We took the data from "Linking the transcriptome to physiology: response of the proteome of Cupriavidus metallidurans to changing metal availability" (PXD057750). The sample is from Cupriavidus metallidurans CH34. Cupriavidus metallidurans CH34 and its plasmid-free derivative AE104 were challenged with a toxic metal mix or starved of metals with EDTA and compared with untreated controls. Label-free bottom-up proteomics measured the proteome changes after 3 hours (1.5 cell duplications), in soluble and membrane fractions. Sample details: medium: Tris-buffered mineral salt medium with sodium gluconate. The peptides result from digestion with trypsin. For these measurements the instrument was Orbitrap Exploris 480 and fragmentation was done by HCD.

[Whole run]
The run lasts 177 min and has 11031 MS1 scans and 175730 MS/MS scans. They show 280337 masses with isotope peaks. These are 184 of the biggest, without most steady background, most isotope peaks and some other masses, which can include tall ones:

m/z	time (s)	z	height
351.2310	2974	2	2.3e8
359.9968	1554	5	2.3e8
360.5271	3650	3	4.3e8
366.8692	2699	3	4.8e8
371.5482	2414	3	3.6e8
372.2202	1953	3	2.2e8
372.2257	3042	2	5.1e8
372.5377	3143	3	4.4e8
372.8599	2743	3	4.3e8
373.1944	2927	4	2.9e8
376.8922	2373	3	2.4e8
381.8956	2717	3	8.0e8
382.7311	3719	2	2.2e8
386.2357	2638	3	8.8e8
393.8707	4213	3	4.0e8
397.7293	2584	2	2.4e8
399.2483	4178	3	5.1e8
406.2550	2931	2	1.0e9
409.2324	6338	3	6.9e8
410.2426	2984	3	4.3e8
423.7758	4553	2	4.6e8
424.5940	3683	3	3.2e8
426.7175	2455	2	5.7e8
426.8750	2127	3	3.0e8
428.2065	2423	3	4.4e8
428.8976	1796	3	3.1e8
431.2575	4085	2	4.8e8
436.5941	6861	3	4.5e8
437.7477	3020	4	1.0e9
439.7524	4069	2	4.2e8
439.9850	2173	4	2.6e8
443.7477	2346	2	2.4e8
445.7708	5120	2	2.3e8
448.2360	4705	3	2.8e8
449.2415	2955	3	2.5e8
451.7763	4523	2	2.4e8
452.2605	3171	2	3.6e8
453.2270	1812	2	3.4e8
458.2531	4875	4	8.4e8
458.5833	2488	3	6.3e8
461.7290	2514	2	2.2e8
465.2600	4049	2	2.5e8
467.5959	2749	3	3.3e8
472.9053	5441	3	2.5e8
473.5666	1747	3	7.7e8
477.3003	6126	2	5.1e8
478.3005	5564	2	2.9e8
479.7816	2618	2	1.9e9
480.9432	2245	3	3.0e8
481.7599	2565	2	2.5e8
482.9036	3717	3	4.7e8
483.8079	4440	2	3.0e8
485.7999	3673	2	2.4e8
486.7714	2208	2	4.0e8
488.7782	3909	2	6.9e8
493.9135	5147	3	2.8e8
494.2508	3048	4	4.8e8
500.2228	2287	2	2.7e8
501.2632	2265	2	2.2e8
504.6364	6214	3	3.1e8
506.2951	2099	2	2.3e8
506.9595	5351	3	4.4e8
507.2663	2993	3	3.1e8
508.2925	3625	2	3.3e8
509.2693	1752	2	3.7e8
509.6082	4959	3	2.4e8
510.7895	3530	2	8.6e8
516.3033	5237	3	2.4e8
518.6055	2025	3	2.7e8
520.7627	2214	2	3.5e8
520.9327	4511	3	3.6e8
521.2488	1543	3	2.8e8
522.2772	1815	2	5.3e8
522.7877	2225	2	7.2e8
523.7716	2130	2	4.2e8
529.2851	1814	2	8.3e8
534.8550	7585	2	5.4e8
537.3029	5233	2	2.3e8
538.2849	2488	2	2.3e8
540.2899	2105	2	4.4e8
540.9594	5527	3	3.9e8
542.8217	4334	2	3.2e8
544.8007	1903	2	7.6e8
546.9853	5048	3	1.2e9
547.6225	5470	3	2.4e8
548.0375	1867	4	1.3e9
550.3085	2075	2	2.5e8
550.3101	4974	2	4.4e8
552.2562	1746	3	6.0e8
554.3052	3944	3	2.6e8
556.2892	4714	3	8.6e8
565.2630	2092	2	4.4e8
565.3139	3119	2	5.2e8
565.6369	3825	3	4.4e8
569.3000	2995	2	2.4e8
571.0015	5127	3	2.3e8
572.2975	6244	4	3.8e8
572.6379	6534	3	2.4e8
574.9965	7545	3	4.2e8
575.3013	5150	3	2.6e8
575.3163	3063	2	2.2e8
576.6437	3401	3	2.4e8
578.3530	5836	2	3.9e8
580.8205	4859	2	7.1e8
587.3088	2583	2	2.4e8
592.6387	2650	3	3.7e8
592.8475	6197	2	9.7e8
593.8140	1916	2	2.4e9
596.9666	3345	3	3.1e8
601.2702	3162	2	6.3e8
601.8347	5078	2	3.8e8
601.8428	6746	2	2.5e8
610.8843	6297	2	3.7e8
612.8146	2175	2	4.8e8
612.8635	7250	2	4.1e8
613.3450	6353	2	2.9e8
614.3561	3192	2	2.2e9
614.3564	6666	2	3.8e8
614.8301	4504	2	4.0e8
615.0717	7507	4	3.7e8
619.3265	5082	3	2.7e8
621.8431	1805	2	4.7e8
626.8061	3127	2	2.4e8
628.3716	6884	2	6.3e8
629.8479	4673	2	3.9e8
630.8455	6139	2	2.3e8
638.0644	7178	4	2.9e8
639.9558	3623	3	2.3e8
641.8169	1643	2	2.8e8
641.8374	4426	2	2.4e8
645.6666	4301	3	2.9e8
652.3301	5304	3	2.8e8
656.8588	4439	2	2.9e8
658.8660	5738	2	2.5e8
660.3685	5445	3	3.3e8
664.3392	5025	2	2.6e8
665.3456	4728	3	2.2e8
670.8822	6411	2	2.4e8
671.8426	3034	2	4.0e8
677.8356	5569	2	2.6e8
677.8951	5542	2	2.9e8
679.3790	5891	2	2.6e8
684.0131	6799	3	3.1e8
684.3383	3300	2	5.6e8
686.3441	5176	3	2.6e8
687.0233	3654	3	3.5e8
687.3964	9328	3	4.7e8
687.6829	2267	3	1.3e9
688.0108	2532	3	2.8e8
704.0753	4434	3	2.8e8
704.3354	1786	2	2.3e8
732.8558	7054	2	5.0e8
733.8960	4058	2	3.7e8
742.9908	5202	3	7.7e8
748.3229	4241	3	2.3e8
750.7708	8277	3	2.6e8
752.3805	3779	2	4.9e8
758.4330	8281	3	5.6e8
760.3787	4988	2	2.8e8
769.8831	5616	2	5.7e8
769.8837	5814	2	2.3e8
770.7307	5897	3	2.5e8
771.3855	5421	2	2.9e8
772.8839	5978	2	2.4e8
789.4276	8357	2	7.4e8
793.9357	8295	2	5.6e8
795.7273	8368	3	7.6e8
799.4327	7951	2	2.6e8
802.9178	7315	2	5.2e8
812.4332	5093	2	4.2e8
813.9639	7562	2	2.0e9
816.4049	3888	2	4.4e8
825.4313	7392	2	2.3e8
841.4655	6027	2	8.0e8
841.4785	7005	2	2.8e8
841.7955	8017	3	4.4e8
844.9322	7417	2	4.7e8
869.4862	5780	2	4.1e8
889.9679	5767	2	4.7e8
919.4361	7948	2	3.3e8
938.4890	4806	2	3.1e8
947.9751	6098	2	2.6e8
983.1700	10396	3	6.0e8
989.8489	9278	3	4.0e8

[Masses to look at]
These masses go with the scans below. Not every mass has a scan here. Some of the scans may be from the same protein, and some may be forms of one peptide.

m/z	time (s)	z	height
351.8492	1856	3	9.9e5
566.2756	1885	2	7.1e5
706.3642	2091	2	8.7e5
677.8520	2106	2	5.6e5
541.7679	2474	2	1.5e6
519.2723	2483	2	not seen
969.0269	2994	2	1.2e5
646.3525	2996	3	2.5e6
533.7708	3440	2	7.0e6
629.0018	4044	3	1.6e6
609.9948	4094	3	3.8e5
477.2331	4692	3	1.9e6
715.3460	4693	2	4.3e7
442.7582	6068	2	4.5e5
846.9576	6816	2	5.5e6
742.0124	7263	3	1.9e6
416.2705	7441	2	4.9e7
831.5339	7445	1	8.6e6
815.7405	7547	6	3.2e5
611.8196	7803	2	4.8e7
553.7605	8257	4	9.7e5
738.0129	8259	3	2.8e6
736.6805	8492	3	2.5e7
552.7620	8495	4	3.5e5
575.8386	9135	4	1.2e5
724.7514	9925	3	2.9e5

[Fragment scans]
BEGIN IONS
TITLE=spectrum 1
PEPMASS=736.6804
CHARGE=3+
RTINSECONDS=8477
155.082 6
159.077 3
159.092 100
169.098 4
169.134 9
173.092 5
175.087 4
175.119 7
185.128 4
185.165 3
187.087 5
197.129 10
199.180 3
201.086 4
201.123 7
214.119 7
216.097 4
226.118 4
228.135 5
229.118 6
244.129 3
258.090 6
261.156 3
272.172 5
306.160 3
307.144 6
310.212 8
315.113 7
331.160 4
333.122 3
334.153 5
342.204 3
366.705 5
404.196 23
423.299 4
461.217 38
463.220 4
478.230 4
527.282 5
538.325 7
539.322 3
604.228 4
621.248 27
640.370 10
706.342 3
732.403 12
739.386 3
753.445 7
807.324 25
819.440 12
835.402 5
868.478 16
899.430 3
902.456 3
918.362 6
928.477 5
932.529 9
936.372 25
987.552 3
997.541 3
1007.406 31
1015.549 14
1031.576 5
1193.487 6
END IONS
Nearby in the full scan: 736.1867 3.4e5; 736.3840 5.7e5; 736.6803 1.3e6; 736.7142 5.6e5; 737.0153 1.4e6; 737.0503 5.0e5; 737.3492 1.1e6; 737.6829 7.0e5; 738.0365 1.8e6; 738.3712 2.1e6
Peak assignments: 307.144: y2 +C[Carbamidomethyl]K, 404.196: y3 +P, 461.217: y4 +G, 621.248: y5 +C[Carbamidomethyl], 807.324: y6 +W, 936.372: y7 +E, 1007.406: y8 +A, 1193.487: y9 +W, 331.160: b3 +SDK, 527.282: b5 +PV, 640.370: b6 +L, 753.445: b7 +L, 868.478: b8 +D, 1015.549: b9 +F, 604.228: y5-NH3, 918.362: y7-H2O, 997.541: b9-H2O, 987.552: a9, 155.082: GP internal, 169.134: PV-CO internal, 173.092: AE-CO internal, 197.129: PV internal, 201.086: AE internal, 201.123: LD-CO internal, 229.118: LD internal, 244.129: DK internal, 258.090: PC[Carbamidomethyl] internal, 306.160: FW-CO internal, 310.212: PVL internal, 315.113: C[Carbamidomethyl]GP internal, 334.153: FW internal, 342.204: LLD internal, 423.299: PVLL internal, 538.325: PVLLD internal, 159.092: immonium W
Likeliest peptide: SDKPVLLDFWAEWC[Carbamidomethyl]GPC[Carbamidomethyl]K
Confidence: 0.99
Other possibilities: none found

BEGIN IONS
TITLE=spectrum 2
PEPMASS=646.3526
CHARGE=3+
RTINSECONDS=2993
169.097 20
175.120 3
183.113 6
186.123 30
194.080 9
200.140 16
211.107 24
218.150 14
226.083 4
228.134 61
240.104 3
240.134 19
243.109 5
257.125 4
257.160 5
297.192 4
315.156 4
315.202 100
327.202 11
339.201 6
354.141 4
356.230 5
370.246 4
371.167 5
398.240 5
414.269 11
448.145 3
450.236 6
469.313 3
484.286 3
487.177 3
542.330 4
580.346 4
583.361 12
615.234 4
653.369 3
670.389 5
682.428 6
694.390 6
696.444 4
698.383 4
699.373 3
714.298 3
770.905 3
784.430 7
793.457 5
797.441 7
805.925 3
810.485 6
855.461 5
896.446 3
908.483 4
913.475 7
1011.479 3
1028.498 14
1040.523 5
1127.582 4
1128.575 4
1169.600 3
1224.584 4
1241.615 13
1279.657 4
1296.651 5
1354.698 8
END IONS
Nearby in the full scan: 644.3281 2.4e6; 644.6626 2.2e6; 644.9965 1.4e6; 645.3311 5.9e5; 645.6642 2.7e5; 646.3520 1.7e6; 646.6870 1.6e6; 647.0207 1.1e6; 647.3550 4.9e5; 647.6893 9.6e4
Peak assignments: 218.150: y2 +AK, 315.202: y3 +P, 414.269: y4 +V, 542.330: y5 +Q, 670.389: y6 +Q, 784.430: y7 +N, 913.475: y8 +E, 1028.498: y9 +D, 1127.582: y10 +V, 1241.615: y11 +N, 1354.698: y12 +I, 805.925: y14(2+) +AK[Carbamidomethyl], 855.461: y15(2+) +V, 228.134: b2 +VQ, 327.202: b3 +V, 398.240: b4 +A, 583.361: b5 +K[Carbamidomethyl], 696.444: b6 +I, 810.485: b7 +N, 297.192: y3-H2O, 653.369: y6-NH3, 896.446: y8-NH3, 1011.479: y9-NH3, 1224.584: y11-NH3, 211.107: b2-NH3, 793.457: b7-NH3, 200.140: a2, 370.246: a4, 169.097: PA internal, 243.109: NQ internal, 257.125: QQ internal, 257.160: AK[Carbamidomethyl] internal, 356.230: VAK[Carbamidomethyl] internal, 371.167: NQQ internal, 469.313: VAK[Carbamidomethyl]I internal, 484.286: QVAK[Carbamidomethyl] internal, 487.177: DENQ internal
Likeliest peptide: VQVAK[Carbamidomethyl]INVDENQQVPAK
Confidence: 0.90
Other possibilities: none found

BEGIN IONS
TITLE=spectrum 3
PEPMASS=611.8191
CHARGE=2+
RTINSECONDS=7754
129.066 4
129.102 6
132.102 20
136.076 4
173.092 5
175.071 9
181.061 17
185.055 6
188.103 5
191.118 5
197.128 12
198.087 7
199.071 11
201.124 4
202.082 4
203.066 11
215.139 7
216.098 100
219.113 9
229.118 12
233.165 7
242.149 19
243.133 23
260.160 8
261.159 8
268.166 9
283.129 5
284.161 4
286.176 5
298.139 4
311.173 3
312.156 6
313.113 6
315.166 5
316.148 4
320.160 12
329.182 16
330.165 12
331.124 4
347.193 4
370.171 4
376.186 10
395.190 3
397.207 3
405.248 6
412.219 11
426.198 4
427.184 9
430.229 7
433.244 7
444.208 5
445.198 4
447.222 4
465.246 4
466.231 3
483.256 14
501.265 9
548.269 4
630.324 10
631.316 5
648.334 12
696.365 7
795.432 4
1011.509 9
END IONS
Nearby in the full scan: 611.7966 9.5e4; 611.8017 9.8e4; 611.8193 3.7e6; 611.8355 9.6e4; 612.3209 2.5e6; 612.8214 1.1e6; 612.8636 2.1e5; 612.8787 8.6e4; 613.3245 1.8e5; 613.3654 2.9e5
Peak assignments: 132.102: y1 +L, 260.160: y2 +Q, 347.193: y3 +S, 216.098: b2 +SQ, 329.182: b3 +L, 430.229: b4 +T, 501.265: b5 +A, 648.334: b6 +F, 242.149: y2-H2O, 243.133: y2-NH3, 330.165: y3-NH3, 444.208: y4-H2O, 198.087: b2-H2O, 199.071: b2-NH3, 311.173: b3-H2O, 312.156: b3-NH3, 412.219: b4-H2O, 483.256: b5-H2O, 630.324: b6-H2O, 188.103: a2, 173.092: TA internal, 175.071: DS-CO internal, 185.055: DS-H2O internal, 191.118: AF-CO internal, 197.128: LT-H2O internal, 201.124: LD-CO internal, 203.066: DS internal, 215.139: LT internal, 219.113: AF internal, 229.118: LD internal, 233.165: FL-CO internal, 261.159: FL internal, 268.166: LTA-H2O internal, 286.176: LTA internal, 298.139: LDS-H2O internal, 313.113: DSQ-H2O internal, 316.148: LDS internal, 320.160: TAF internal, 331.124: DSQ internal, 376.186: FLD internal, 433.244: LTAF internal, 447.222: AFLD internal
Likeliest peptide: SQLTAFLDSQL
Confidence: 0.99
Other possibilities: none found

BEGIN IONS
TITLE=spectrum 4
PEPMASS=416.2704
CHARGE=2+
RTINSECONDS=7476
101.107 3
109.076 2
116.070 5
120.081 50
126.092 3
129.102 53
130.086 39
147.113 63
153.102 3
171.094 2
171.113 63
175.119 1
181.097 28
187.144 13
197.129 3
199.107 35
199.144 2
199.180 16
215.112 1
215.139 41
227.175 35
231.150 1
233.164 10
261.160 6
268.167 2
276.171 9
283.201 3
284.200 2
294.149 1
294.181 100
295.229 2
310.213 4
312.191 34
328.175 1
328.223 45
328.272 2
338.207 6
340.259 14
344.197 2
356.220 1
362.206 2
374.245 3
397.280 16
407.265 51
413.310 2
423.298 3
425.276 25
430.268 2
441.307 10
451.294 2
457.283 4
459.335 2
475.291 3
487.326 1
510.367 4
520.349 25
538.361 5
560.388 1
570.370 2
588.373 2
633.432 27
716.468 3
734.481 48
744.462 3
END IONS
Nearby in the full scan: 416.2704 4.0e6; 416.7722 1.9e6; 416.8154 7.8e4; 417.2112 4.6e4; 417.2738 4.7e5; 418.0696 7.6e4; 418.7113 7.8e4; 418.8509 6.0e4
Peak assignments: 147.113: y1 +K, 294.181: y2 +F, 407.265: y3 +L, 520.349: y4 +I, 633.432: y5 +L, 734.481: y6 +T, 199.107: b2 +PT, 312.191: b3 +L, 425.276: b4 +I, 538.361: b5 +L, 129.102: y1-H2O, 130.086: y1-NH3, 276.171: y2-H2O, 716.468: y6-H2O, 181.097: b2-H2O, 171.113: a2, 284.200: a3, 397.280: a4, 510.367: a5, 187.144: TL-CO internal, 197.129: TL-H2O internal, 199.180: LI-CO internal, 215.139: TL internal, 227.175: LI internal, 233.164: LF-CO internal, 261.160: LF internal, 310.213: TLI-H2O internal, 328.223: TLI internal, 340.259: LIL internal, 374.245: ILF internal, 441.307: TLIL internal, 487.326: LILF internal, 101.107: immonium K, 120.081: immonium F
Likeliest peptide: PTLILFK
Confidence: 0.99
Other possibilities: none found

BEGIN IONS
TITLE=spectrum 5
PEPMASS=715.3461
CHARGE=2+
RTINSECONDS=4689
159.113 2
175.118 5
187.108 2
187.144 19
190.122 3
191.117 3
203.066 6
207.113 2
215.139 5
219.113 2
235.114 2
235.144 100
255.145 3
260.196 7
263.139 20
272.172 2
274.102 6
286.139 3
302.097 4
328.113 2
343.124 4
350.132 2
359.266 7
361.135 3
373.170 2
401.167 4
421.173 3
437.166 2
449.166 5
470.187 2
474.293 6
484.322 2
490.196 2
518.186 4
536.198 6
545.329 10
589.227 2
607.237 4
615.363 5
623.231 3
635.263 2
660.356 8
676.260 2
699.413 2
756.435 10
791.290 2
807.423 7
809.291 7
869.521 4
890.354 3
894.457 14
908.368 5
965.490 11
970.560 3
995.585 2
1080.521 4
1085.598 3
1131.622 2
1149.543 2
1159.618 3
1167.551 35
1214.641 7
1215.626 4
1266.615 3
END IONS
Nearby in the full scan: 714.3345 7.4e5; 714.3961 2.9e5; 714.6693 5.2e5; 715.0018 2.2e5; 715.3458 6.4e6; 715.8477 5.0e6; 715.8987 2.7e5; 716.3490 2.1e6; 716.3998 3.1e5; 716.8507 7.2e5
Peak assignments: 260.196: y2 +LK, 359.266: y3 +V, 474.293: y4 +D, 545.329: y5 +A, 660.356: y6 +D, 807.423: y7 +F, 894.457: y8 +S, 965.490: y9 +A, 1080.521: y10 +D, 1167.551: y11 +S, 1266.615: y12 +V, 263.139: b2 +YV, 1149.543: y11-H2O, 235.144: a2, 159.113: VS-CO internal, 187.108: VS internal, 203.066: SD internal, 274.102: SDA internal, 286.139: ADV internal, 302.097: DAD internal, 350.132: SFD internal, 361.135: SDAS internal, 373.170: VSDA internal, 401.167: DADV internal, 421.173: DASF internal, 449.166: FDAD internal
Likeliest peptide: YVSDASFDADVLK
Confidence: 0.99
Other possibilities: none found
Looks chimeric with: TIEDTIGNTPLVR (2+), giving 175.118: y1, 215.139: b2, 484.322: y4, 699.413: y6, 756.435: y7, 869.521: y8, 1085.598: y10, 1214.641: y11

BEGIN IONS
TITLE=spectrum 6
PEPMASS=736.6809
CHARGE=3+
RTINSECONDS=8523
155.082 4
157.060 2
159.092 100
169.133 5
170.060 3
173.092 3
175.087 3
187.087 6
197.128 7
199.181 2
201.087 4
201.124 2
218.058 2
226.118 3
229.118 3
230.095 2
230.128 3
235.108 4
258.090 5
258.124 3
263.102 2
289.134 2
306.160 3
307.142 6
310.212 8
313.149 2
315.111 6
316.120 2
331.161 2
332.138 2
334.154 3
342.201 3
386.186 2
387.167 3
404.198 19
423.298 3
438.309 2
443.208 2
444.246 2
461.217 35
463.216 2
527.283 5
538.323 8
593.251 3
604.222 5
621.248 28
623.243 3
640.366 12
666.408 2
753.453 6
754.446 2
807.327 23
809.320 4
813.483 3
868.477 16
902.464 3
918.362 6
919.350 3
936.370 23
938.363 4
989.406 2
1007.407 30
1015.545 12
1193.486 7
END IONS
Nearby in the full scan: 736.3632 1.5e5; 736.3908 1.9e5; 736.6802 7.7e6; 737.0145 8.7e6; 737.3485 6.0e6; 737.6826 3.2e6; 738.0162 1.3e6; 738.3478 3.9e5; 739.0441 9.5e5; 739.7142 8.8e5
Same precursor as scan 1. The peaks in common include scan 1's y2, y3, y4, y5, y6, y7, y8 and y9.
Peak assignments: 307.142: y2 +C[Carbamidomethyl]K, 404.198: y3 +P, 461.217: y4 +G, 621.248: y5 +C[Carbamidomethyl], 807.327: y6 +W, 936.370: y7 +E, 1007.407: y8 +A, 1193.486: y9 +W, 331.161: b3 +SDK, 527.283: b5 +PV, 640.366: b6 +L, 753.453: b7 +L, 868.477: b8 +D, 1015.545: b9 +F, 289.134: y2-H2O, 386.186: y3-H2O, 387.167: y3-NH3, 443.208: y4-H2O, 604.222: y5-NH3, 918.362: y7-H2O, 919.350: y7-NH3, 989.406: y8-H2O, 313.149: b3-H2O, 155.082: GP internal, 169.133: PV-CO internal, 173.092: AE-CO internal, 197.128: PV internal, 201.087: AE internal, 201.124: LD-CO internal, 218.058: C[Carbamidomethyl]G internal, 229.118: LD internal, 230.095: PC[Carbamidomethyl]-CO internal, 230.128: WA-CO internal, 235.108: DF-CO internal, 258.090: PC[Carbamidomethyl] internal, 258.124: WA internal, 263.102: DF internal, 306.160: FW-CO internal, 310.212: PVL internal, 315.111: C[Carbamidomethyl]GP internal, 334.154: FW internal, 342.201: LLD internal, 423.298: PVLL internal, 438.309: KPVL internal, 538.323: PVLLD internal, 159.092: immonium W
Likeliest peptide: SDKPVLLDFWAEWC[Carbamidomethyl]GPC[Carbamidomethyl]K
Confidence: 0.99
Other possibilities: none found

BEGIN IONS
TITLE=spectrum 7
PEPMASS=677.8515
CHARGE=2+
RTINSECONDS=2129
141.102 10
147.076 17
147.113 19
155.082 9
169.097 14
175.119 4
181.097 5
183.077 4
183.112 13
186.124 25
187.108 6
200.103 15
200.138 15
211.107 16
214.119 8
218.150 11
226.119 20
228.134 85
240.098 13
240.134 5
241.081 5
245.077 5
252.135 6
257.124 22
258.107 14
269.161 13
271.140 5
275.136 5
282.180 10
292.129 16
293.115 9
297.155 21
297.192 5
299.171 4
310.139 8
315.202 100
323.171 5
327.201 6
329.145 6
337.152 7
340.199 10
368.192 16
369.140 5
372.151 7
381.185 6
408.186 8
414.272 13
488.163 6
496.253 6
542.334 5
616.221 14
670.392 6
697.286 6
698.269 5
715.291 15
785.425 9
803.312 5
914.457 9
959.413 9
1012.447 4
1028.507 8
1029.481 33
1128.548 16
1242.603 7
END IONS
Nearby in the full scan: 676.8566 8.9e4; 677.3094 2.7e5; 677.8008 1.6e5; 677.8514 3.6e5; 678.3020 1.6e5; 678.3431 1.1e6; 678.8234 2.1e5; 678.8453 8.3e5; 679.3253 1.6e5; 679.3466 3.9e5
Against scan 2, this peptide measures about 582.35 Da lighter. Shared peaks include scan 2's y2, y3, y4, y5, y6 and y9. Shifted by that mass: scan 2's b7 to 228.134 (b2 here).
Peak assignments: 147.113: y1 +K, 218.150: y2 +A, 315.202: y3 +P, 414.272: y4 +V, 542.334: y5 +Q, 670.392: y6 +Q, 1028.507: y9 +DEN, 228.134: b2 +IN, 327.201: b3 +V, 297.192: y3-H2O, 211.107: b2-NH3, 200.138: a2, 329.145: NVD internal, 372.151: ENQ internal
Likeliest peptide: INVDENQQVPAK
Confidence: 0.99
Other possibilities: none found

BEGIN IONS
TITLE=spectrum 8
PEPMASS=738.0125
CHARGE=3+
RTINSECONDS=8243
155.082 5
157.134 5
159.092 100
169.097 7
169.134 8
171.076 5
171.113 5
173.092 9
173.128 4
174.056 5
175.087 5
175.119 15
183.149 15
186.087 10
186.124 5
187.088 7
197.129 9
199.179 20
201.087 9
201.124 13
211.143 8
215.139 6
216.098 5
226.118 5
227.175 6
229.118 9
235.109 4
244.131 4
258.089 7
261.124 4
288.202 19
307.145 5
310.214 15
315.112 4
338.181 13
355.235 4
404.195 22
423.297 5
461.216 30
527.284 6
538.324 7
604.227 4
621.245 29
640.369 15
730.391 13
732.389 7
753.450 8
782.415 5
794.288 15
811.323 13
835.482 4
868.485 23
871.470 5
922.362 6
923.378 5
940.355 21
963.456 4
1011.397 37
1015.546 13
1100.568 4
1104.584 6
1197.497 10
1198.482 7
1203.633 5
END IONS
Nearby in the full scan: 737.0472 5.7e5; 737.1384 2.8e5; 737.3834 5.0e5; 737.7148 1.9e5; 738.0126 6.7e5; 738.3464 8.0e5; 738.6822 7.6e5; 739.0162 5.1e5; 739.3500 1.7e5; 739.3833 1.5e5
Relative to scan 6, this peptide measures about 3.99 Da heavier. Recurring here: that scan's b6, b7, b8, b9, y2, y3, y4 and y5. Shifted by that mass: scan 6's y6 to 811.323, y7 to 940.355, y8 to 1011.397, y9 to 1197.497.
Peak assignments: 307.145: y2 +C[Carbamidomethyl]K, 404.195: y3 +P, 461.216: y4 +G, 621.245: y5 +C[Carbamidomethyl], 811.323: y6 +W[Trp->Kynurenin], 940.355: y7 +E, 1011.397: y8 +A, 1197.497: y9 +W, 527.284: b5, 640.369: b6 +L, 753.450: b7 +L, 868.485: b8 +D, 1015.546: b9 +F, 604.227: y5-NH3, 794.288: y6-NH3, 922.362: y7-H2O, 155.082: GP internal, 169.134: PV-CO internal, 173.092: AE-CO internal, 197.129: PV internal, 199.179: LL-CO internal, 201.087: AE internal, 201.124: LD-CO internal, 227.175: LL internal, 229.118: LD internal, 244.131: DK internal, 258.089: PC[Carbamidomethyl] internal, 310.214: PVL internal, 315.112: C[Carbamidomethyl]GP internal, 423.297: PVLL internal, 538.324: PVLLD internal, 159.092: immonium W
Likeliest peptide: SDKPVLLDFWAEW[Trp->Kynurenin]C[Carbamidomethyl]GPC[Carbamidomethyl]K
Confidence: 0.90
Other possibilities: none found

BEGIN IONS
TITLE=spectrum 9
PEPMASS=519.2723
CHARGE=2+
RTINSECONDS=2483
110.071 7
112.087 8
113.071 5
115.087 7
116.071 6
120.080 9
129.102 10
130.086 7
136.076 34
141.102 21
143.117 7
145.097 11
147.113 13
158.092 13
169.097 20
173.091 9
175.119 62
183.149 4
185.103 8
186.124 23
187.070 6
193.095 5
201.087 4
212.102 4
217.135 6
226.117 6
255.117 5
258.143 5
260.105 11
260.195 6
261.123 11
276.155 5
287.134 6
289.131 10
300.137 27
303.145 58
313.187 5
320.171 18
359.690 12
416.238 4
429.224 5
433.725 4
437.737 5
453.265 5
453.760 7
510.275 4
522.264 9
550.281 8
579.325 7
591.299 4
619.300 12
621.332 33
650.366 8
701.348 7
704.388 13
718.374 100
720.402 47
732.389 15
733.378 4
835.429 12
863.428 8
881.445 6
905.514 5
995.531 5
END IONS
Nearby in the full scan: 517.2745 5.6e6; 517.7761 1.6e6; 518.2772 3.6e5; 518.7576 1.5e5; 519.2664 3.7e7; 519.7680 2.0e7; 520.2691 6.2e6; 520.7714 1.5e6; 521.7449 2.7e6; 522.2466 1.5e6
Peak assignments: 175.119: y1 +R, 550.281: y4 +MLM, 621.332: y5 +A, 718.374: y6 +P, 359.690: y6(2+), 437.737: y7(2+) +R, 320.171: b2 +YR, 619.300: b5 +PAM, 732.389: b6 +L, 863.428: b7 +M, 158.092: y1-NH3, 289.131: y2-NH3, 701.348: y6-NH3, 429.224: y7-NH3(2+), 303.145: b2-NH3, 704.388: a6, 835.429: a7, 510.275: parent-H2O(2+), 141.102: PA-CO internal, 169.097: PA internal, 300.137: PAM internal, 112.087: immonium R-NH3, 136.076: immonium Y
Likeliest peptide: YRPAMLMR
Confidence: 0.99
Other possibilities: none found

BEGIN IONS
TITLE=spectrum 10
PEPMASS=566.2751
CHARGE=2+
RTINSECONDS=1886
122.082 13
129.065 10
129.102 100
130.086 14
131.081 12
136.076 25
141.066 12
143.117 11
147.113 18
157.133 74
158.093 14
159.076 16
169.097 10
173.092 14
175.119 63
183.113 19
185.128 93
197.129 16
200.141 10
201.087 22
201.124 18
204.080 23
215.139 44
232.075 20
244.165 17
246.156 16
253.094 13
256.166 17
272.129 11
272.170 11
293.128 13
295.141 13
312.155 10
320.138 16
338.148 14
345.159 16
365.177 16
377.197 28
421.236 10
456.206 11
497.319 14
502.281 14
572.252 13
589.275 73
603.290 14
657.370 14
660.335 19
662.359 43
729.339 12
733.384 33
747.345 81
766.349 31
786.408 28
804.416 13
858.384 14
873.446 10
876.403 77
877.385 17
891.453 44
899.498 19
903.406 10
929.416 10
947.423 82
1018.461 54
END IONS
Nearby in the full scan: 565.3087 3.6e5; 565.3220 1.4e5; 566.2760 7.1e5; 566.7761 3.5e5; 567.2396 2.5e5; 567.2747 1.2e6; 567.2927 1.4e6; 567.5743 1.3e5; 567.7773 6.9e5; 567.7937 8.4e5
Peak assignments: 175.119: y1 +R, 377.197: y3 +AM, 589.275: y5 +PD, 295.141: y5(2+), 747.345: y7 +GT, 947.423: y9 +AE, 1018.461: y10 +A, 185.128: b2 +IA, 256.166: b3 +A, 158.093: y1-NH3, 572.252: y5-NH3, 729.339: y7-H2O, 858.384: y8-H2O, 929.416: y9-H2O, 157.133: a2, 131.081: GT-CO internal, 141.066: GT-H2O internal, 159.076: GT internal, 173.092: AE-CO internal, 201.087: AE internal
Likeliest peptide: IAAEGTPDAMR
Confidence: 0.99
Other possibilities: none found

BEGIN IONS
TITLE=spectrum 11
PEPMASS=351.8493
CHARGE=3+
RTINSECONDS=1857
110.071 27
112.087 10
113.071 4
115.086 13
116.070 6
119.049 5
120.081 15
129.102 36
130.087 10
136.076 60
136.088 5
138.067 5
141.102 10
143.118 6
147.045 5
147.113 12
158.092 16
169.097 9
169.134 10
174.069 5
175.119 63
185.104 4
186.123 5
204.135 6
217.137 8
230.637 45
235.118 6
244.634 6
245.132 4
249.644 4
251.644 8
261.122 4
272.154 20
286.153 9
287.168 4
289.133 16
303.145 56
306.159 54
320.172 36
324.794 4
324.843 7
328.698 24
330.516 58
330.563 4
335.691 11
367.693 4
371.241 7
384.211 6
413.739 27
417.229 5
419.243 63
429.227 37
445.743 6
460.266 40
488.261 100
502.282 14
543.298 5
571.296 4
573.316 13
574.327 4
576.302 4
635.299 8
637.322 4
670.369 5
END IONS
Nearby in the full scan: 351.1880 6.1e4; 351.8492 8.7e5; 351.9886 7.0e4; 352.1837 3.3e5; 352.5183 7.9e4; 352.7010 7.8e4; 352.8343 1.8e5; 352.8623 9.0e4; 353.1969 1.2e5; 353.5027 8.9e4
Relative to scan 9, the neutral mass is about 16.00 Da heavier. Recurring here: that scan's b2 and y1. Moved by the same mass, divided by the ion's charge: scan 9's b5 to 635.299, y5 to 637.322, y6(2+) to 367.693, y7(2+) to 445.743.
Peak assignments: 175.119: y1 +R, 306.159: y2 +M, 419.243: y3 +L, 637.322: y5 +AM[Oxidation], 367.693: y6(2+) +P, 445.743: y7(2+) +R, 320.172: b2 +YR, 417.229: b3 +P, 488.261: b4 +A, 244.634: b4(2+), 635.299: b5 +M[Oxidation], 158.092: y1-NH3, 289.133: y2-NH3, 502.282: y4-CH4SO, 573.316: y5-CH4SO, 670.369: y6-CH4SO, 335.691: y6-CH4SO(2+), 413.739: y7-CH4SO(2+), 303.145: b2-NH3, 571.296: b5-CH4SO, 460.266: a4, 330.516: parent-CH4SO(3+), 141.102: PA-CO internal, 169.097: PA internal, 217.137: LM-CO internal, 245.132: LM internal, 112.087: immonium R-NH3, 136.076: immonium Y
Likeliest peptide: YRPAM[Oxidation]LMR
Confidence: 0.99
Other possibilities: none found

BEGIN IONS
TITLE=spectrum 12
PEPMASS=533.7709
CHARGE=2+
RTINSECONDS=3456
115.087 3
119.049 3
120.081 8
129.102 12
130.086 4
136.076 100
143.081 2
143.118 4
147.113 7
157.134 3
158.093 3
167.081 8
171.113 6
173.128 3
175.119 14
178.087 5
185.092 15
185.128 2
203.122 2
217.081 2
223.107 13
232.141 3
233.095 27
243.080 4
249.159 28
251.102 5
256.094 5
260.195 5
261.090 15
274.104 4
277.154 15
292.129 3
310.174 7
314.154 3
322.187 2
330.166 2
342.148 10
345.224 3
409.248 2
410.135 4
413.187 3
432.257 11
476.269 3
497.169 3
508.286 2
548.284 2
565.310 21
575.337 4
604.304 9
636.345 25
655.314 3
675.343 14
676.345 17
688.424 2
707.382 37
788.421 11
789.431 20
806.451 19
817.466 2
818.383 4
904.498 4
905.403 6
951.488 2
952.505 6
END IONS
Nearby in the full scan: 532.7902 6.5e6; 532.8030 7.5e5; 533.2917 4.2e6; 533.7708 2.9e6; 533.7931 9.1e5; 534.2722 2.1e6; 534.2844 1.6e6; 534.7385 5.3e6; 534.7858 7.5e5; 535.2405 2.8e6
Peak assignments: 175.119: y1 +R, 232.141: y2 +G, 345.224: y3 +L, 508.286: y4 +Y, 565.310: y5 +G, 636.345: y6 +A, 707.382: y7 +A, 806.451: y8 +V, 261.090: b2 +EM, 158.093: y1-NH3, 548.284: y5-NH3, 789.431: y8-NH3, 243.080: b2-H2O, 342.148: b3-H2O, 413.187: b4-H2O, 233.095: a2, 115.087: AA-CO internal, 143.081: AA internal, 143.118: VA-CO internal, 171.113: VA internal, 249.159: YL-CO internal, 277.154: YL internal, 292.129: AGY internal, 136.076: immonium Y
Likeliest peptide: EMVAAGYLGR
Confidence: 0.99
Other possibilities: none found
Looks chimeric with: YSELVSEIK (2+), giving 147.113: y1, 251.102: b2, 260.195: y2, 476.269: y4, 575.337: y5, 688.424: y6, 817.466: y7, 904.498: y8

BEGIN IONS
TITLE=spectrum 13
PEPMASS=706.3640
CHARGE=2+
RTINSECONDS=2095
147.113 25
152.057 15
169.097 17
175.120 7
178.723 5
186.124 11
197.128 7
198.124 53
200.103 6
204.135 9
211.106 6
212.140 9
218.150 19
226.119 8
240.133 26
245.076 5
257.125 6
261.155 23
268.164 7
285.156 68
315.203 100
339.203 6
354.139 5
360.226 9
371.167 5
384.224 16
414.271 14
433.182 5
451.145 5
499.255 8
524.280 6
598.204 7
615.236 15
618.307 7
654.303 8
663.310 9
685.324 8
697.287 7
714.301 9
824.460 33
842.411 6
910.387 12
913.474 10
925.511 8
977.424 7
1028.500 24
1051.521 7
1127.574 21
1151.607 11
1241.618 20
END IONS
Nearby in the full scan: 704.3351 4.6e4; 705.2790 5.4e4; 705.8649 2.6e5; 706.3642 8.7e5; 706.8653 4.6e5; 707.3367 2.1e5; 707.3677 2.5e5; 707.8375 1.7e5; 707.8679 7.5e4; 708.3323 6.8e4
Against scan 7, the neutral mass is about 57.03 Da heavier. The peaks in common include scan 7's y1, y2, y3, y4 and y9. Moved by the same mass: scan 7's b2 to 285.156, b3 to 384.224.
Peak assignments: 147.113: y1 +K, 218.150: y2 +A, 315.203: y3 +P, 414.271: y4 +V, 913.474: y8, 1028.500: y9 +D, 1127.574: y10 +V, 1241.618: y11 +N, 285.156: b2 +[Carbamidomethyl]-IN, 384.224: b3 +V, 499.255: b4 +D, 169.097: PA internal, 197.128: VP internal, 245.076: DE internal, 257.125: QQ internal, 268.164: VPA internal, 371.167: NQQ internal
Likeliest peptide: [Carbamidomethyl]-INVDENQQVPAK
Confidence: 0.85
Other possibilities: other - 0.15

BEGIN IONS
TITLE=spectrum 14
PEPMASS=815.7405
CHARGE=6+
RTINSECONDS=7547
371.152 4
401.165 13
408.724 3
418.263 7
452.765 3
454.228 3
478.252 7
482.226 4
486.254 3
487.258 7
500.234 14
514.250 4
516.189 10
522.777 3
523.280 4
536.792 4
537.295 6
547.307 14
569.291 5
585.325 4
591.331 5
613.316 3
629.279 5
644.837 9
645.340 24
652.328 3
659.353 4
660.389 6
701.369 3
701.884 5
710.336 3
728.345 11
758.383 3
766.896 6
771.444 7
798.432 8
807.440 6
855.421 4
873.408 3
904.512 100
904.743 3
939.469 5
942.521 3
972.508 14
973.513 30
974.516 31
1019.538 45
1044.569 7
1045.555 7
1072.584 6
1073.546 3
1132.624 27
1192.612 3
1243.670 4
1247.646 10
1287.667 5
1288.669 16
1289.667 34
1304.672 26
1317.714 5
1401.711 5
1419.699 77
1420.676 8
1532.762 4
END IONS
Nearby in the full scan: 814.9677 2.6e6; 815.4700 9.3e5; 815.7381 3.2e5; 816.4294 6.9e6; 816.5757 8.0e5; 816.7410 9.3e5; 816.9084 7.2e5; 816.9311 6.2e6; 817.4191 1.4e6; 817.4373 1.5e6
Peak assignments: nothing assigned
Likeliest peptide: unknown
Part of the spectrum fits: VLDGDLDPFIEASLK (2+), giving 418.263: y4, 500.234: b5, 547.307: y5, 613.316: b6, 660.389: y6, 728.345: b7, 904.512: y8, 1019.538: y9, 1132.624: y10, 1247.646: y11, 1304.672: y12, 1419.699: y13

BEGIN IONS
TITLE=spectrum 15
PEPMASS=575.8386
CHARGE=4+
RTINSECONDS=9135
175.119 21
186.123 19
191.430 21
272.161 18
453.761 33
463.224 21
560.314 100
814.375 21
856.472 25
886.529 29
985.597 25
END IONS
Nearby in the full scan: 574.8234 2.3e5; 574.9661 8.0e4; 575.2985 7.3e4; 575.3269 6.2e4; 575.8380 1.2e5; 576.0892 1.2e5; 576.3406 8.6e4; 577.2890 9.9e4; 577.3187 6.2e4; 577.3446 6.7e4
Peak assignments: 886.529: y8, 985.597: y9 +V, 453.761: b8(2+), 560.314: b10(2+) +VN
Likeliest peptide: KSAQLHQLVNPVVDVLADIIK
Confidence: 0.60
Other possibilities: other - 0.40

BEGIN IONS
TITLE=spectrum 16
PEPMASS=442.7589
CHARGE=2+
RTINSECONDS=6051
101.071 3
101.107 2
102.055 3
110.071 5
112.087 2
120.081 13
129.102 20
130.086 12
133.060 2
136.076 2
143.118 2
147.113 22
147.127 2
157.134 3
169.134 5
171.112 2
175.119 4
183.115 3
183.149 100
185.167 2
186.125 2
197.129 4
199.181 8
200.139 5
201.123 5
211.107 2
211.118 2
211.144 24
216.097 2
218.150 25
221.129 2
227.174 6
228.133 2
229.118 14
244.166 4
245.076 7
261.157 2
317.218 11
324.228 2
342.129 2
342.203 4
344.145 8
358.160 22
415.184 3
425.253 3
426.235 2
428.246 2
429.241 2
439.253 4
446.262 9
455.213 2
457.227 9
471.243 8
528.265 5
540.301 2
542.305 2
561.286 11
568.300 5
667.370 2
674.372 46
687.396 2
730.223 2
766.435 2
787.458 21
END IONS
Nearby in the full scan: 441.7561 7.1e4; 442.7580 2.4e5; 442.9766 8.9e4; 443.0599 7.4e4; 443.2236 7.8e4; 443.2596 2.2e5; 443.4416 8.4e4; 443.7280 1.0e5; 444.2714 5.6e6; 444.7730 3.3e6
Peak assignments: 147.113: y1 +K, 218.150: y2 +A, 317.218: y3 +V, 446.262: y4 +E, 561.286: y5 +D, 674.372: y6 +L, 787.458: y7 +I, 211.144: b2 +PI, 324.228: b3 +L, 439.253: b4 +D, 568.300: b5 +E, 667.370: b6 +V, 129.102: y1-H2O, 130.086: y1-NH3, 200.139: y2-H2O, 201.123: y2-NH3, 428.246: y4-H2O, 183.149: a2, 540.301: a5, 143.118: VA-CO internal, 171.112: VA internal, 199.181: IL-CO internal, 227.174: IL internal, 229.118: LD internal, 245.076: DE internal, 342.203: ILD internal, 344.145: DEV internal, 358.160: LDE internal, 415.184: DEVA internal, 457.227: LDEV internal, 471.243: ILDE internal, 101.107: immonium K, 102.055: immonium E
Likeliest peptide: PILDEVAK
Confidence: 0.99
Other possibilities: none found

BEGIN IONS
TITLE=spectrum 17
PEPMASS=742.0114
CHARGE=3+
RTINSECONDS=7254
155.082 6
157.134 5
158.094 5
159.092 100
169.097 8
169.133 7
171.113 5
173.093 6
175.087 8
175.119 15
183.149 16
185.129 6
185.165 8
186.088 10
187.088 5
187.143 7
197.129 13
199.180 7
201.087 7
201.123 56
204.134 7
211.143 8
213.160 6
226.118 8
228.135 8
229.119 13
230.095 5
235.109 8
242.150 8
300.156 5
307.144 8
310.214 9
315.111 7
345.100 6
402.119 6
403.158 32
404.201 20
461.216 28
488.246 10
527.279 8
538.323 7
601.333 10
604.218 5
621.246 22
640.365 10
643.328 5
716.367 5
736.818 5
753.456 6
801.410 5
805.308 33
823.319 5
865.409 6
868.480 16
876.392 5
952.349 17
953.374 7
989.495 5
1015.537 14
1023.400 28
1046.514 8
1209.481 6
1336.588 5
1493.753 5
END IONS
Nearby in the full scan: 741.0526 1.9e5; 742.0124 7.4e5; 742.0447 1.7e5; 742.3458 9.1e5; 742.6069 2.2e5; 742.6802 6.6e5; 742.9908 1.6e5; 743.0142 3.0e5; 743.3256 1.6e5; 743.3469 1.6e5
Compared with scan 6, the neutral mass is about 15.99 Da heavier. Recurring here: scan 6's b6, b7, b8, b9, y2, y3, y4 and y5. Shifted by that mass: scan 6's y6 to 823.319, y7 to 952.349, y8 to 1023.400, y9 to 1209.481.
Peak assignments: 307.144: y2 +C[Carbamidomethyl]K, 404.201: y3 +P, 461.216: y4 +G, 621.246: y5 +C[Carbamidomethyl], 823.319: y6 +W[Oxidation], 952.349: y7 +E, 1023.400: y8 +A, 1209.481: y9 +W, 527.279: b5, 640.365: b6 +L, 753.456: b7 +L, 868.480: b8 +D, 1015.537: b9 +F, 604.218: y5-NH3, 310.214: PVL internal, 315.111: C[Carbamidomethyl]GP internal, 403.158: AEW[Oxidation] internal, 538.323: PVLLD internal, 159.092: immonium W
Likeliest peptide: SDKPVLLDFWAEW[Oxidation]C[Carbamidomethyl]GPC[Carbamidomethyl]K
Confidence: 0.90
Other possibilities: none found

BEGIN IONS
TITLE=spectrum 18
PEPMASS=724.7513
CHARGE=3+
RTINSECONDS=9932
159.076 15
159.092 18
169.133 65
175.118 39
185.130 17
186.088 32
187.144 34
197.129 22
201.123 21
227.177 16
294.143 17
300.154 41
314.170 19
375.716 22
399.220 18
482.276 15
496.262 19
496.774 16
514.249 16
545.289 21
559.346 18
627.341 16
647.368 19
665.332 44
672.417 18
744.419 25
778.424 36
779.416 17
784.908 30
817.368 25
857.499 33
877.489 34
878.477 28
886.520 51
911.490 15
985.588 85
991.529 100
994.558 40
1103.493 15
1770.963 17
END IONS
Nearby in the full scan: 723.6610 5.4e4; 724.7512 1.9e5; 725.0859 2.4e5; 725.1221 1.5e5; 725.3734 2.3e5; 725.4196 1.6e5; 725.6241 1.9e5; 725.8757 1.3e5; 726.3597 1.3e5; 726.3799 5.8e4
Peak assignments: 187.144: y3(2+) +IIK, 559.346: y5 +AD, 672.417: y6 +L, 886.520: y8 +DV, 985.588: y9 +V, 159.076: b2 +SA, 665.332: b6, 778.424: b7 +L, 877.489: b8 +V, 991.529: b9 +N, 496.262: b9(2+), 300.154: LAD internal, 314.170: VVD internal, 399.220: DVLA internal
Likeliest peptide: SAQLHQLVNPVVDVLADIIK
Confidence: 0.99
Other possibilities: none found
Looks chimeric with: VRTDEESGQTIISGMGELHLEILVDR (4+), giving 175.118: y1, 744.419: y6, 817.368: b7, 994.558: y8, 1103.493: b10

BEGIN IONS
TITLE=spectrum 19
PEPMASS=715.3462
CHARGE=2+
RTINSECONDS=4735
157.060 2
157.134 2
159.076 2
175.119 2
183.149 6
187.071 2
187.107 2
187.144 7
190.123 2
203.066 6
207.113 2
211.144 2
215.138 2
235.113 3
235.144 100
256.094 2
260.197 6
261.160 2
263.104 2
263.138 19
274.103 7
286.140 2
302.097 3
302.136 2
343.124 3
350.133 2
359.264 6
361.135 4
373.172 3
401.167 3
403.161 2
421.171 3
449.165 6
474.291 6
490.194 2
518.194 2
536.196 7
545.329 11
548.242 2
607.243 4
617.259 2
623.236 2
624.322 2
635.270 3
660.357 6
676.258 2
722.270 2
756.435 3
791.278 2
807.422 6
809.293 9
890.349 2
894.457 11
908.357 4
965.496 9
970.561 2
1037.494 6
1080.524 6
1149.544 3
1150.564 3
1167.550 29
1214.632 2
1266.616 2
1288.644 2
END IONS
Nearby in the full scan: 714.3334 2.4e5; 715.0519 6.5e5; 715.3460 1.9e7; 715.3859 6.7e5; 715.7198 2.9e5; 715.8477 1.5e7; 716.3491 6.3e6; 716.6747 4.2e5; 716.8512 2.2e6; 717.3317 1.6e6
Same precursor as scan 5. Shared peaks include scan 5's y5, y6, y7, y8, y9, y10, y11 and y12.
Peak assignments: 260.197: y2 +LK, 359.264: y3 +V, 474.291: y4 +D, 545.329: y5 +A, 660.357: y6 +D, 807.422: y7 +F, 894.457: y8 +S, 965.496: y9 +A, 1080.524: y10 +D, 1167.550: y11 +S, 1266.616: y12 +V, 263.138: b2 +YV, 1149.544: y11-H2O, 235.144: a2, 159.076: AS internal, 187.071: DA internal, 187.107: VS internal, 203.066: SD internal, 256.094: SDA-H2O internal, 263.104: FD internal, 274.103: SDA internal, 286.140: ADV internal, 302.097: DAD internal, 302.136: VSD internal, 350.133: SFD internal, 361.135: SDAS internal, 373.172: VSDA internal, 401.167: DADV internal, 421.171: DASF internal, 449.165: FDAD internal
Likeliest peptide: YVSDASFDADVLK
Confidence: 0.99
Other possibilities: none found

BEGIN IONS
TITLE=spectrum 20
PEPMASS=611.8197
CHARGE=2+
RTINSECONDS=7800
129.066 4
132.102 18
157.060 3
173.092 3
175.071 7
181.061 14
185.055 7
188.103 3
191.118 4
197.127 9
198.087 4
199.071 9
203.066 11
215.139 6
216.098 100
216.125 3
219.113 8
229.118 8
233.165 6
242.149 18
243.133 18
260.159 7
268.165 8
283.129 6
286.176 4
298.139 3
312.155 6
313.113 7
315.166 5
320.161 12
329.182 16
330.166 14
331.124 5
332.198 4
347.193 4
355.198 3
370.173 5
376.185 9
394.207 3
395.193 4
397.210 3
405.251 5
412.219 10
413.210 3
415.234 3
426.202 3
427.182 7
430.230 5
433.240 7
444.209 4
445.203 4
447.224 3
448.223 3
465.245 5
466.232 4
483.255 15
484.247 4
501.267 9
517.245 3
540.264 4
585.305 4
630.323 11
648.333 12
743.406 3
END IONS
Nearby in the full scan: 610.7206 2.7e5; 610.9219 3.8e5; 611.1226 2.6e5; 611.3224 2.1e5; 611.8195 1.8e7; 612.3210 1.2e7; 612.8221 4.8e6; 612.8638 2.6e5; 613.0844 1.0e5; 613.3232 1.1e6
Same precursor as scan 3. Shared peaks include that scan's b2, b3, b4, b5, b6, y1, y2 and y3.
Peak assignments: 132.102: y1 +L, 260.159: y2 +Q, 347.193: y3 +S, 216.098: b2 +SQ, 329.182: b3 +L, 430.230: b4 +T, 501.267: b5 +A, 648.333: b6 +F, 242.149: y2-H2O, 243.133: y2-NH3, 330.166: y3-NH3, 444.209: y4-H2O, 198.087: b2-H2O, 199.071: b2-NH3, 312.155: b3-NH3, 412.219: b4-H2O, 483.255: b5-H2O, 630.323: b6-H2O, 743.406: b7-H2O, 188.103: a2, 173.092: TA internal, 175.071: DS-CO internal, 185.055: DS-H2O internal, 191.118: AF-CO internal, 197.127: LT-H2O internal, 203.066: DS internal, 215.139: LT internal, 219.113: AF internal, 229.118: LD internal, 268.165: LTA-H2O internal, 286.176: LTA internal, 313.113: DSQ-H2O internal, 320.161: TAF internal, 331.124: DSQ internal, 332.198: AFL internal, 376.185: FLD internal, 433.240: LTAF internal, 447.224: AFLD internal
Likeliest peptide: SQLTAFLDSQL
Confidence: 0.99
Other possibilities: none found

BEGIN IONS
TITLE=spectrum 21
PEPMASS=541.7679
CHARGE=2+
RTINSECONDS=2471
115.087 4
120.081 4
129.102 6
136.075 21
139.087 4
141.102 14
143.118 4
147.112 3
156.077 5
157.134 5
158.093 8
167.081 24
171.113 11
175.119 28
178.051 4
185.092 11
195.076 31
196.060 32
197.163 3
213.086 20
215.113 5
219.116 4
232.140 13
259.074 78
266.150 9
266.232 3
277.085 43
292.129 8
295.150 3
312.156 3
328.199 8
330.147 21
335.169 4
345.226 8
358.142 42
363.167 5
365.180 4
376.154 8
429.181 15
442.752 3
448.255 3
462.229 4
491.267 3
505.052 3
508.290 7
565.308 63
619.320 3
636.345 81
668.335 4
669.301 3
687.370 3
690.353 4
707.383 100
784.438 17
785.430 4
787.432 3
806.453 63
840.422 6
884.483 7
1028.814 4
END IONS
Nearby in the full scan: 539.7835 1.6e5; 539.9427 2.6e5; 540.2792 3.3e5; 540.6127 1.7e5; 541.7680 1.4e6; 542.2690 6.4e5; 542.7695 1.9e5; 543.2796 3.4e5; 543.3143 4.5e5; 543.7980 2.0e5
Compared with scan 12, this peptide measures about 15.99 Da heavier. Shared peaks include scan 12's y1, y2, y3, y4, y5, y6, y7 and y8. Moved by the same mass: scan 12's b2 to 277.085.
Peak assignments: 175.119: y1 +R, 232.140: y2 +G, 345.226: y3 +L, 508.290: y4 +Y, 565.308: y5 +G, 636.345: y6 +A, 707.383: y7 +A, 806.453: y8 +V, 277.085: b2 +EM[Oxidation], 376.154: b3 +V, 158.093: y1-NH3, 215.113: y2-NH3, 328.199: y3-NH3, 619.320: y6-NH3, 690.353: y7-NH3, 213.086: b2-CH4SO, 259.074: b2-H2O, 312.156: b3-CH4SO, 358.142: b3-H2O, 429.181: b4-H2O, 143.118: VA-CO internal, 171.113: VA internal, 292.129: AGY internal, 363.167: AAGY internal, 136.075: immonium Y
Likeliest peptide: EM[Oxidation]VAAGYLGR
Confidence: 0.99
Other possibilities: none found

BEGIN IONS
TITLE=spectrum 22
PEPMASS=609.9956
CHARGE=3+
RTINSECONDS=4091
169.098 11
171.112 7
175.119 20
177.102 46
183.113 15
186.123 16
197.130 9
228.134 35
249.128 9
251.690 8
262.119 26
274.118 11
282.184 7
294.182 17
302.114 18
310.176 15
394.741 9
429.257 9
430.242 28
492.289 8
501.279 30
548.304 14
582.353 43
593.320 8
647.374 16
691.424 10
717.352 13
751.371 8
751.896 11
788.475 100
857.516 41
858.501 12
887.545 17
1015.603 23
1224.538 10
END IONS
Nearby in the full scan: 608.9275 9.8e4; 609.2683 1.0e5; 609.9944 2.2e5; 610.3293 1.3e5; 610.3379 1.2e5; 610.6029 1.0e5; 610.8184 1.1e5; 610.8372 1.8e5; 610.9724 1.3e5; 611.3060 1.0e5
Relative to scan 7, the neutral mass is about 473.28 Da heavier. Recurring here: that scan's b2. Shifted by that mass: that scan's y2 to 691.424 (y6 here), y3 to 788.475 (y7 here), y4 to 887.545 (y8 here), y5 to 1015.603 (y9 here).
Peak assignments: 175.119: y1 +R, 492.289: y4 +FGI, 691.424: y6 +AK, 788.475: y7 +P, 394.741: y7(2+), 887.545: y8 +V, 1015.603: y9 +Q, 228.134: b2 +IN, 310.176: b3-NH3, 501.279: PAKFG internal
Likeliest peptide: INVDENQQVPAKFGIR
Confidence: 0.90
Other possibilities: none found

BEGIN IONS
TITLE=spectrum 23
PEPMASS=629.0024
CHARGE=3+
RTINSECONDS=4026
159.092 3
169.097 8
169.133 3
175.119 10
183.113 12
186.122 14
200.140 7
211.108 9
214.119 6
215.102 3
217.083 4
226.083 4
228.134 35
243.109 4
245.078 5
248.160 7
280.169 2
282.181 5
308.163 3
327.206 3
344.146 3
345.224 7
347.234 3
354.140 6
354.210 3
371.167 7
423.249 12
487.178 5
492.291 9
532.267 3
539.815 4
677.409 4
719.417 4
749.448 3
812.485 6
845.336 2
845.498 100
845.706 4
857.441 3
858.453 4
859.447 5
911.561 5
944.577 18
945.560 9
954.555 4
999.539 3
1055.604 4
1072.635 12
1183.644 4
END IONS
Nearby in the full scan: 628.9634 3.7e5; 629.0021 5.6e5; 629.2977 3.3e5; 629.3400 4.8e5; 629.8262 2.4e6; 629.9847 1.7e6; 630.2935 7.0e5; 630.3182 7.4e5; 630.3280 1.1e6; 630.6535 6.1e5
Compared with scan 22, the neutral mass is about 57.02 Da heavier. Recurring here: that scan's b2, y1 and y4. Moved by the same mass, divided by the ion's charge: that scan's y7 to 845.498, y7(2+) to 423.249, y8 to 944.577, y9 to 1072.635.
Peak assignments: 175.119: y1 +R, 345.224: y3 +GI, 492.291: y4 +F, 677.409: y5 +K[Carbamidomethyl], 845.498: y7 +PA, 423.249: y7(2+), 944.577: y8 +V, 1072.635: y9 +Q, 228.134: b2 +IN, 327.206: b3 +V, 1055.604: y9-NH3, 1183.644: y10-NH3, 211.108: b2-NH3, 200.140: a2, 169.097: PA internal, 186.122: NV-CO internal, 214.119: NV internal, 215.102: VD internal, 217.083: DE-CO internal, 243.109: NQ internal, 245.078: DE internal, 344.146: VDE internal, 354.210: PAK[Carbamidomethyl] internal, 371.167: NQQ internal, 487.178: DENQ internal
Likeliest peptide: INVDENQQVPAK[Carbamidomethyl]FGIR
Confidence: 0.90
Other possibilities: none found

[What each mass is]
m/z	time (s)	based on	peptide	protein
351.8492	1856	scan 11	YRPAM[Oxidation]LMR	hbdA
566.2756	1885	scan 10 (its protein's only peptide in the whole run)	IAAEGTPDAMR	yrbF (rests on one peptide)
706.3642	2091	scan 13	[Carbamidomethyl]-INVDENQQVPAK	trxA
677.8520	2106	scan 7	INVDENQQVPAK	trxA
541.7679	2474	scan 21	EM[Oxidation]VAAGYLGR	hbdA
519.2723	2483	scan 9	YRPAMLMR	hbdA
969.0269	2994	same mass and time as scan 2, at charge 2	VQVAK[Carbamidomethyl]INVDENQQVPAK	trxA
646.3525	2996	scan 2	VQVAK[Carbamidomethyl]INVDENQQVPAK	trxA
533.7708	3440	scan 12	EMVAAGYLGR	hbdA
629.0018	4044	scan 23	INVDENQQVPAK[Carbamidomethyl]FGIR	trxA
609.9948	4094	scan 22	INVDENQQVPAKFGIR	trxA
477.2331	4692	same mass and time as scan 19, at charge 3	YVSDASFDADVLK	trxA
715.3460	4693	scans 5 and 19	YVSDASFDADVLK	trxA
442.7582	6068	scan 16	PILDEVAK	trxA
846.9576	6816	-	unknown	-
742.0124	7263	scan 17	SDKPVLLDFWAEW[Oxidation]C[Carbamidomethyl]GPC[Carbamidomethyl]K	trxA
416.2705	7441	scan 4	PTLILFK	trxA
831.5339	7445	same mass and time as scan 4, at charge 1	PTLILFK	trxA
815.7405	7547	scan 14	unknown	-
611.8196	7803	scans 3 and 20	SQLTAFLDSQL	trxA
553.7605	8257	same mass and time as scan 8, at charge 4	SDKPVLLDFWAEW[Trp->Kynurenin]C[Carbamidomethyl]GPC[Carbamidomethyl]K	trxA
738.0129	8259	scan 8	SDKPVLLDFWAEW[Trp->Kynurenin]C[Carbamidomethyl]GPC[Carbamidomethyl]K	trxA
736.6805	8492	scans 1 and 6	SDKPVLLDFWAEWC[Carbamidomethyl]GPC[Carbamidomethyl]K	trxA
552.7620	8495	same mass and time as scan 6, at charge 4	SDKPVLLDFWAEWC[Carbamidomethyl]GPC[Carbamidomethyl]K	trxA
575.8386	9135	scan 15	KSAQLHQLVNPVVDVLADIIK (uncertain)	Transcriptional regulator, TetR/AcrR-family (Q1LPM4), if the peptide is right
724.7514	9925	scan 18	SAQLHQLVNPVVDVLADIIK	Transcriptional regulator, TetR/AcrR-family (Q1LPM4)

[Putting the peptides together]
- Scans 1, 2, 3, 4, 5, 6, 7, 8, 13, 16, 17, 19, 20, 22 and 23: 8 peptides of Thioredoxin (trxA, Q1LLG3). These scans cover residues 7-37, 41-48, 54-74, 77-83 and 98-108 of its 108 residues.
- Scans 9, 11, 12 and 21: 2 peptides of 3-hydroxybutyryl-CoA dehydrogenase (hbdA, Q1LRX8). These scans cover residues 256-273 of its 284 residues.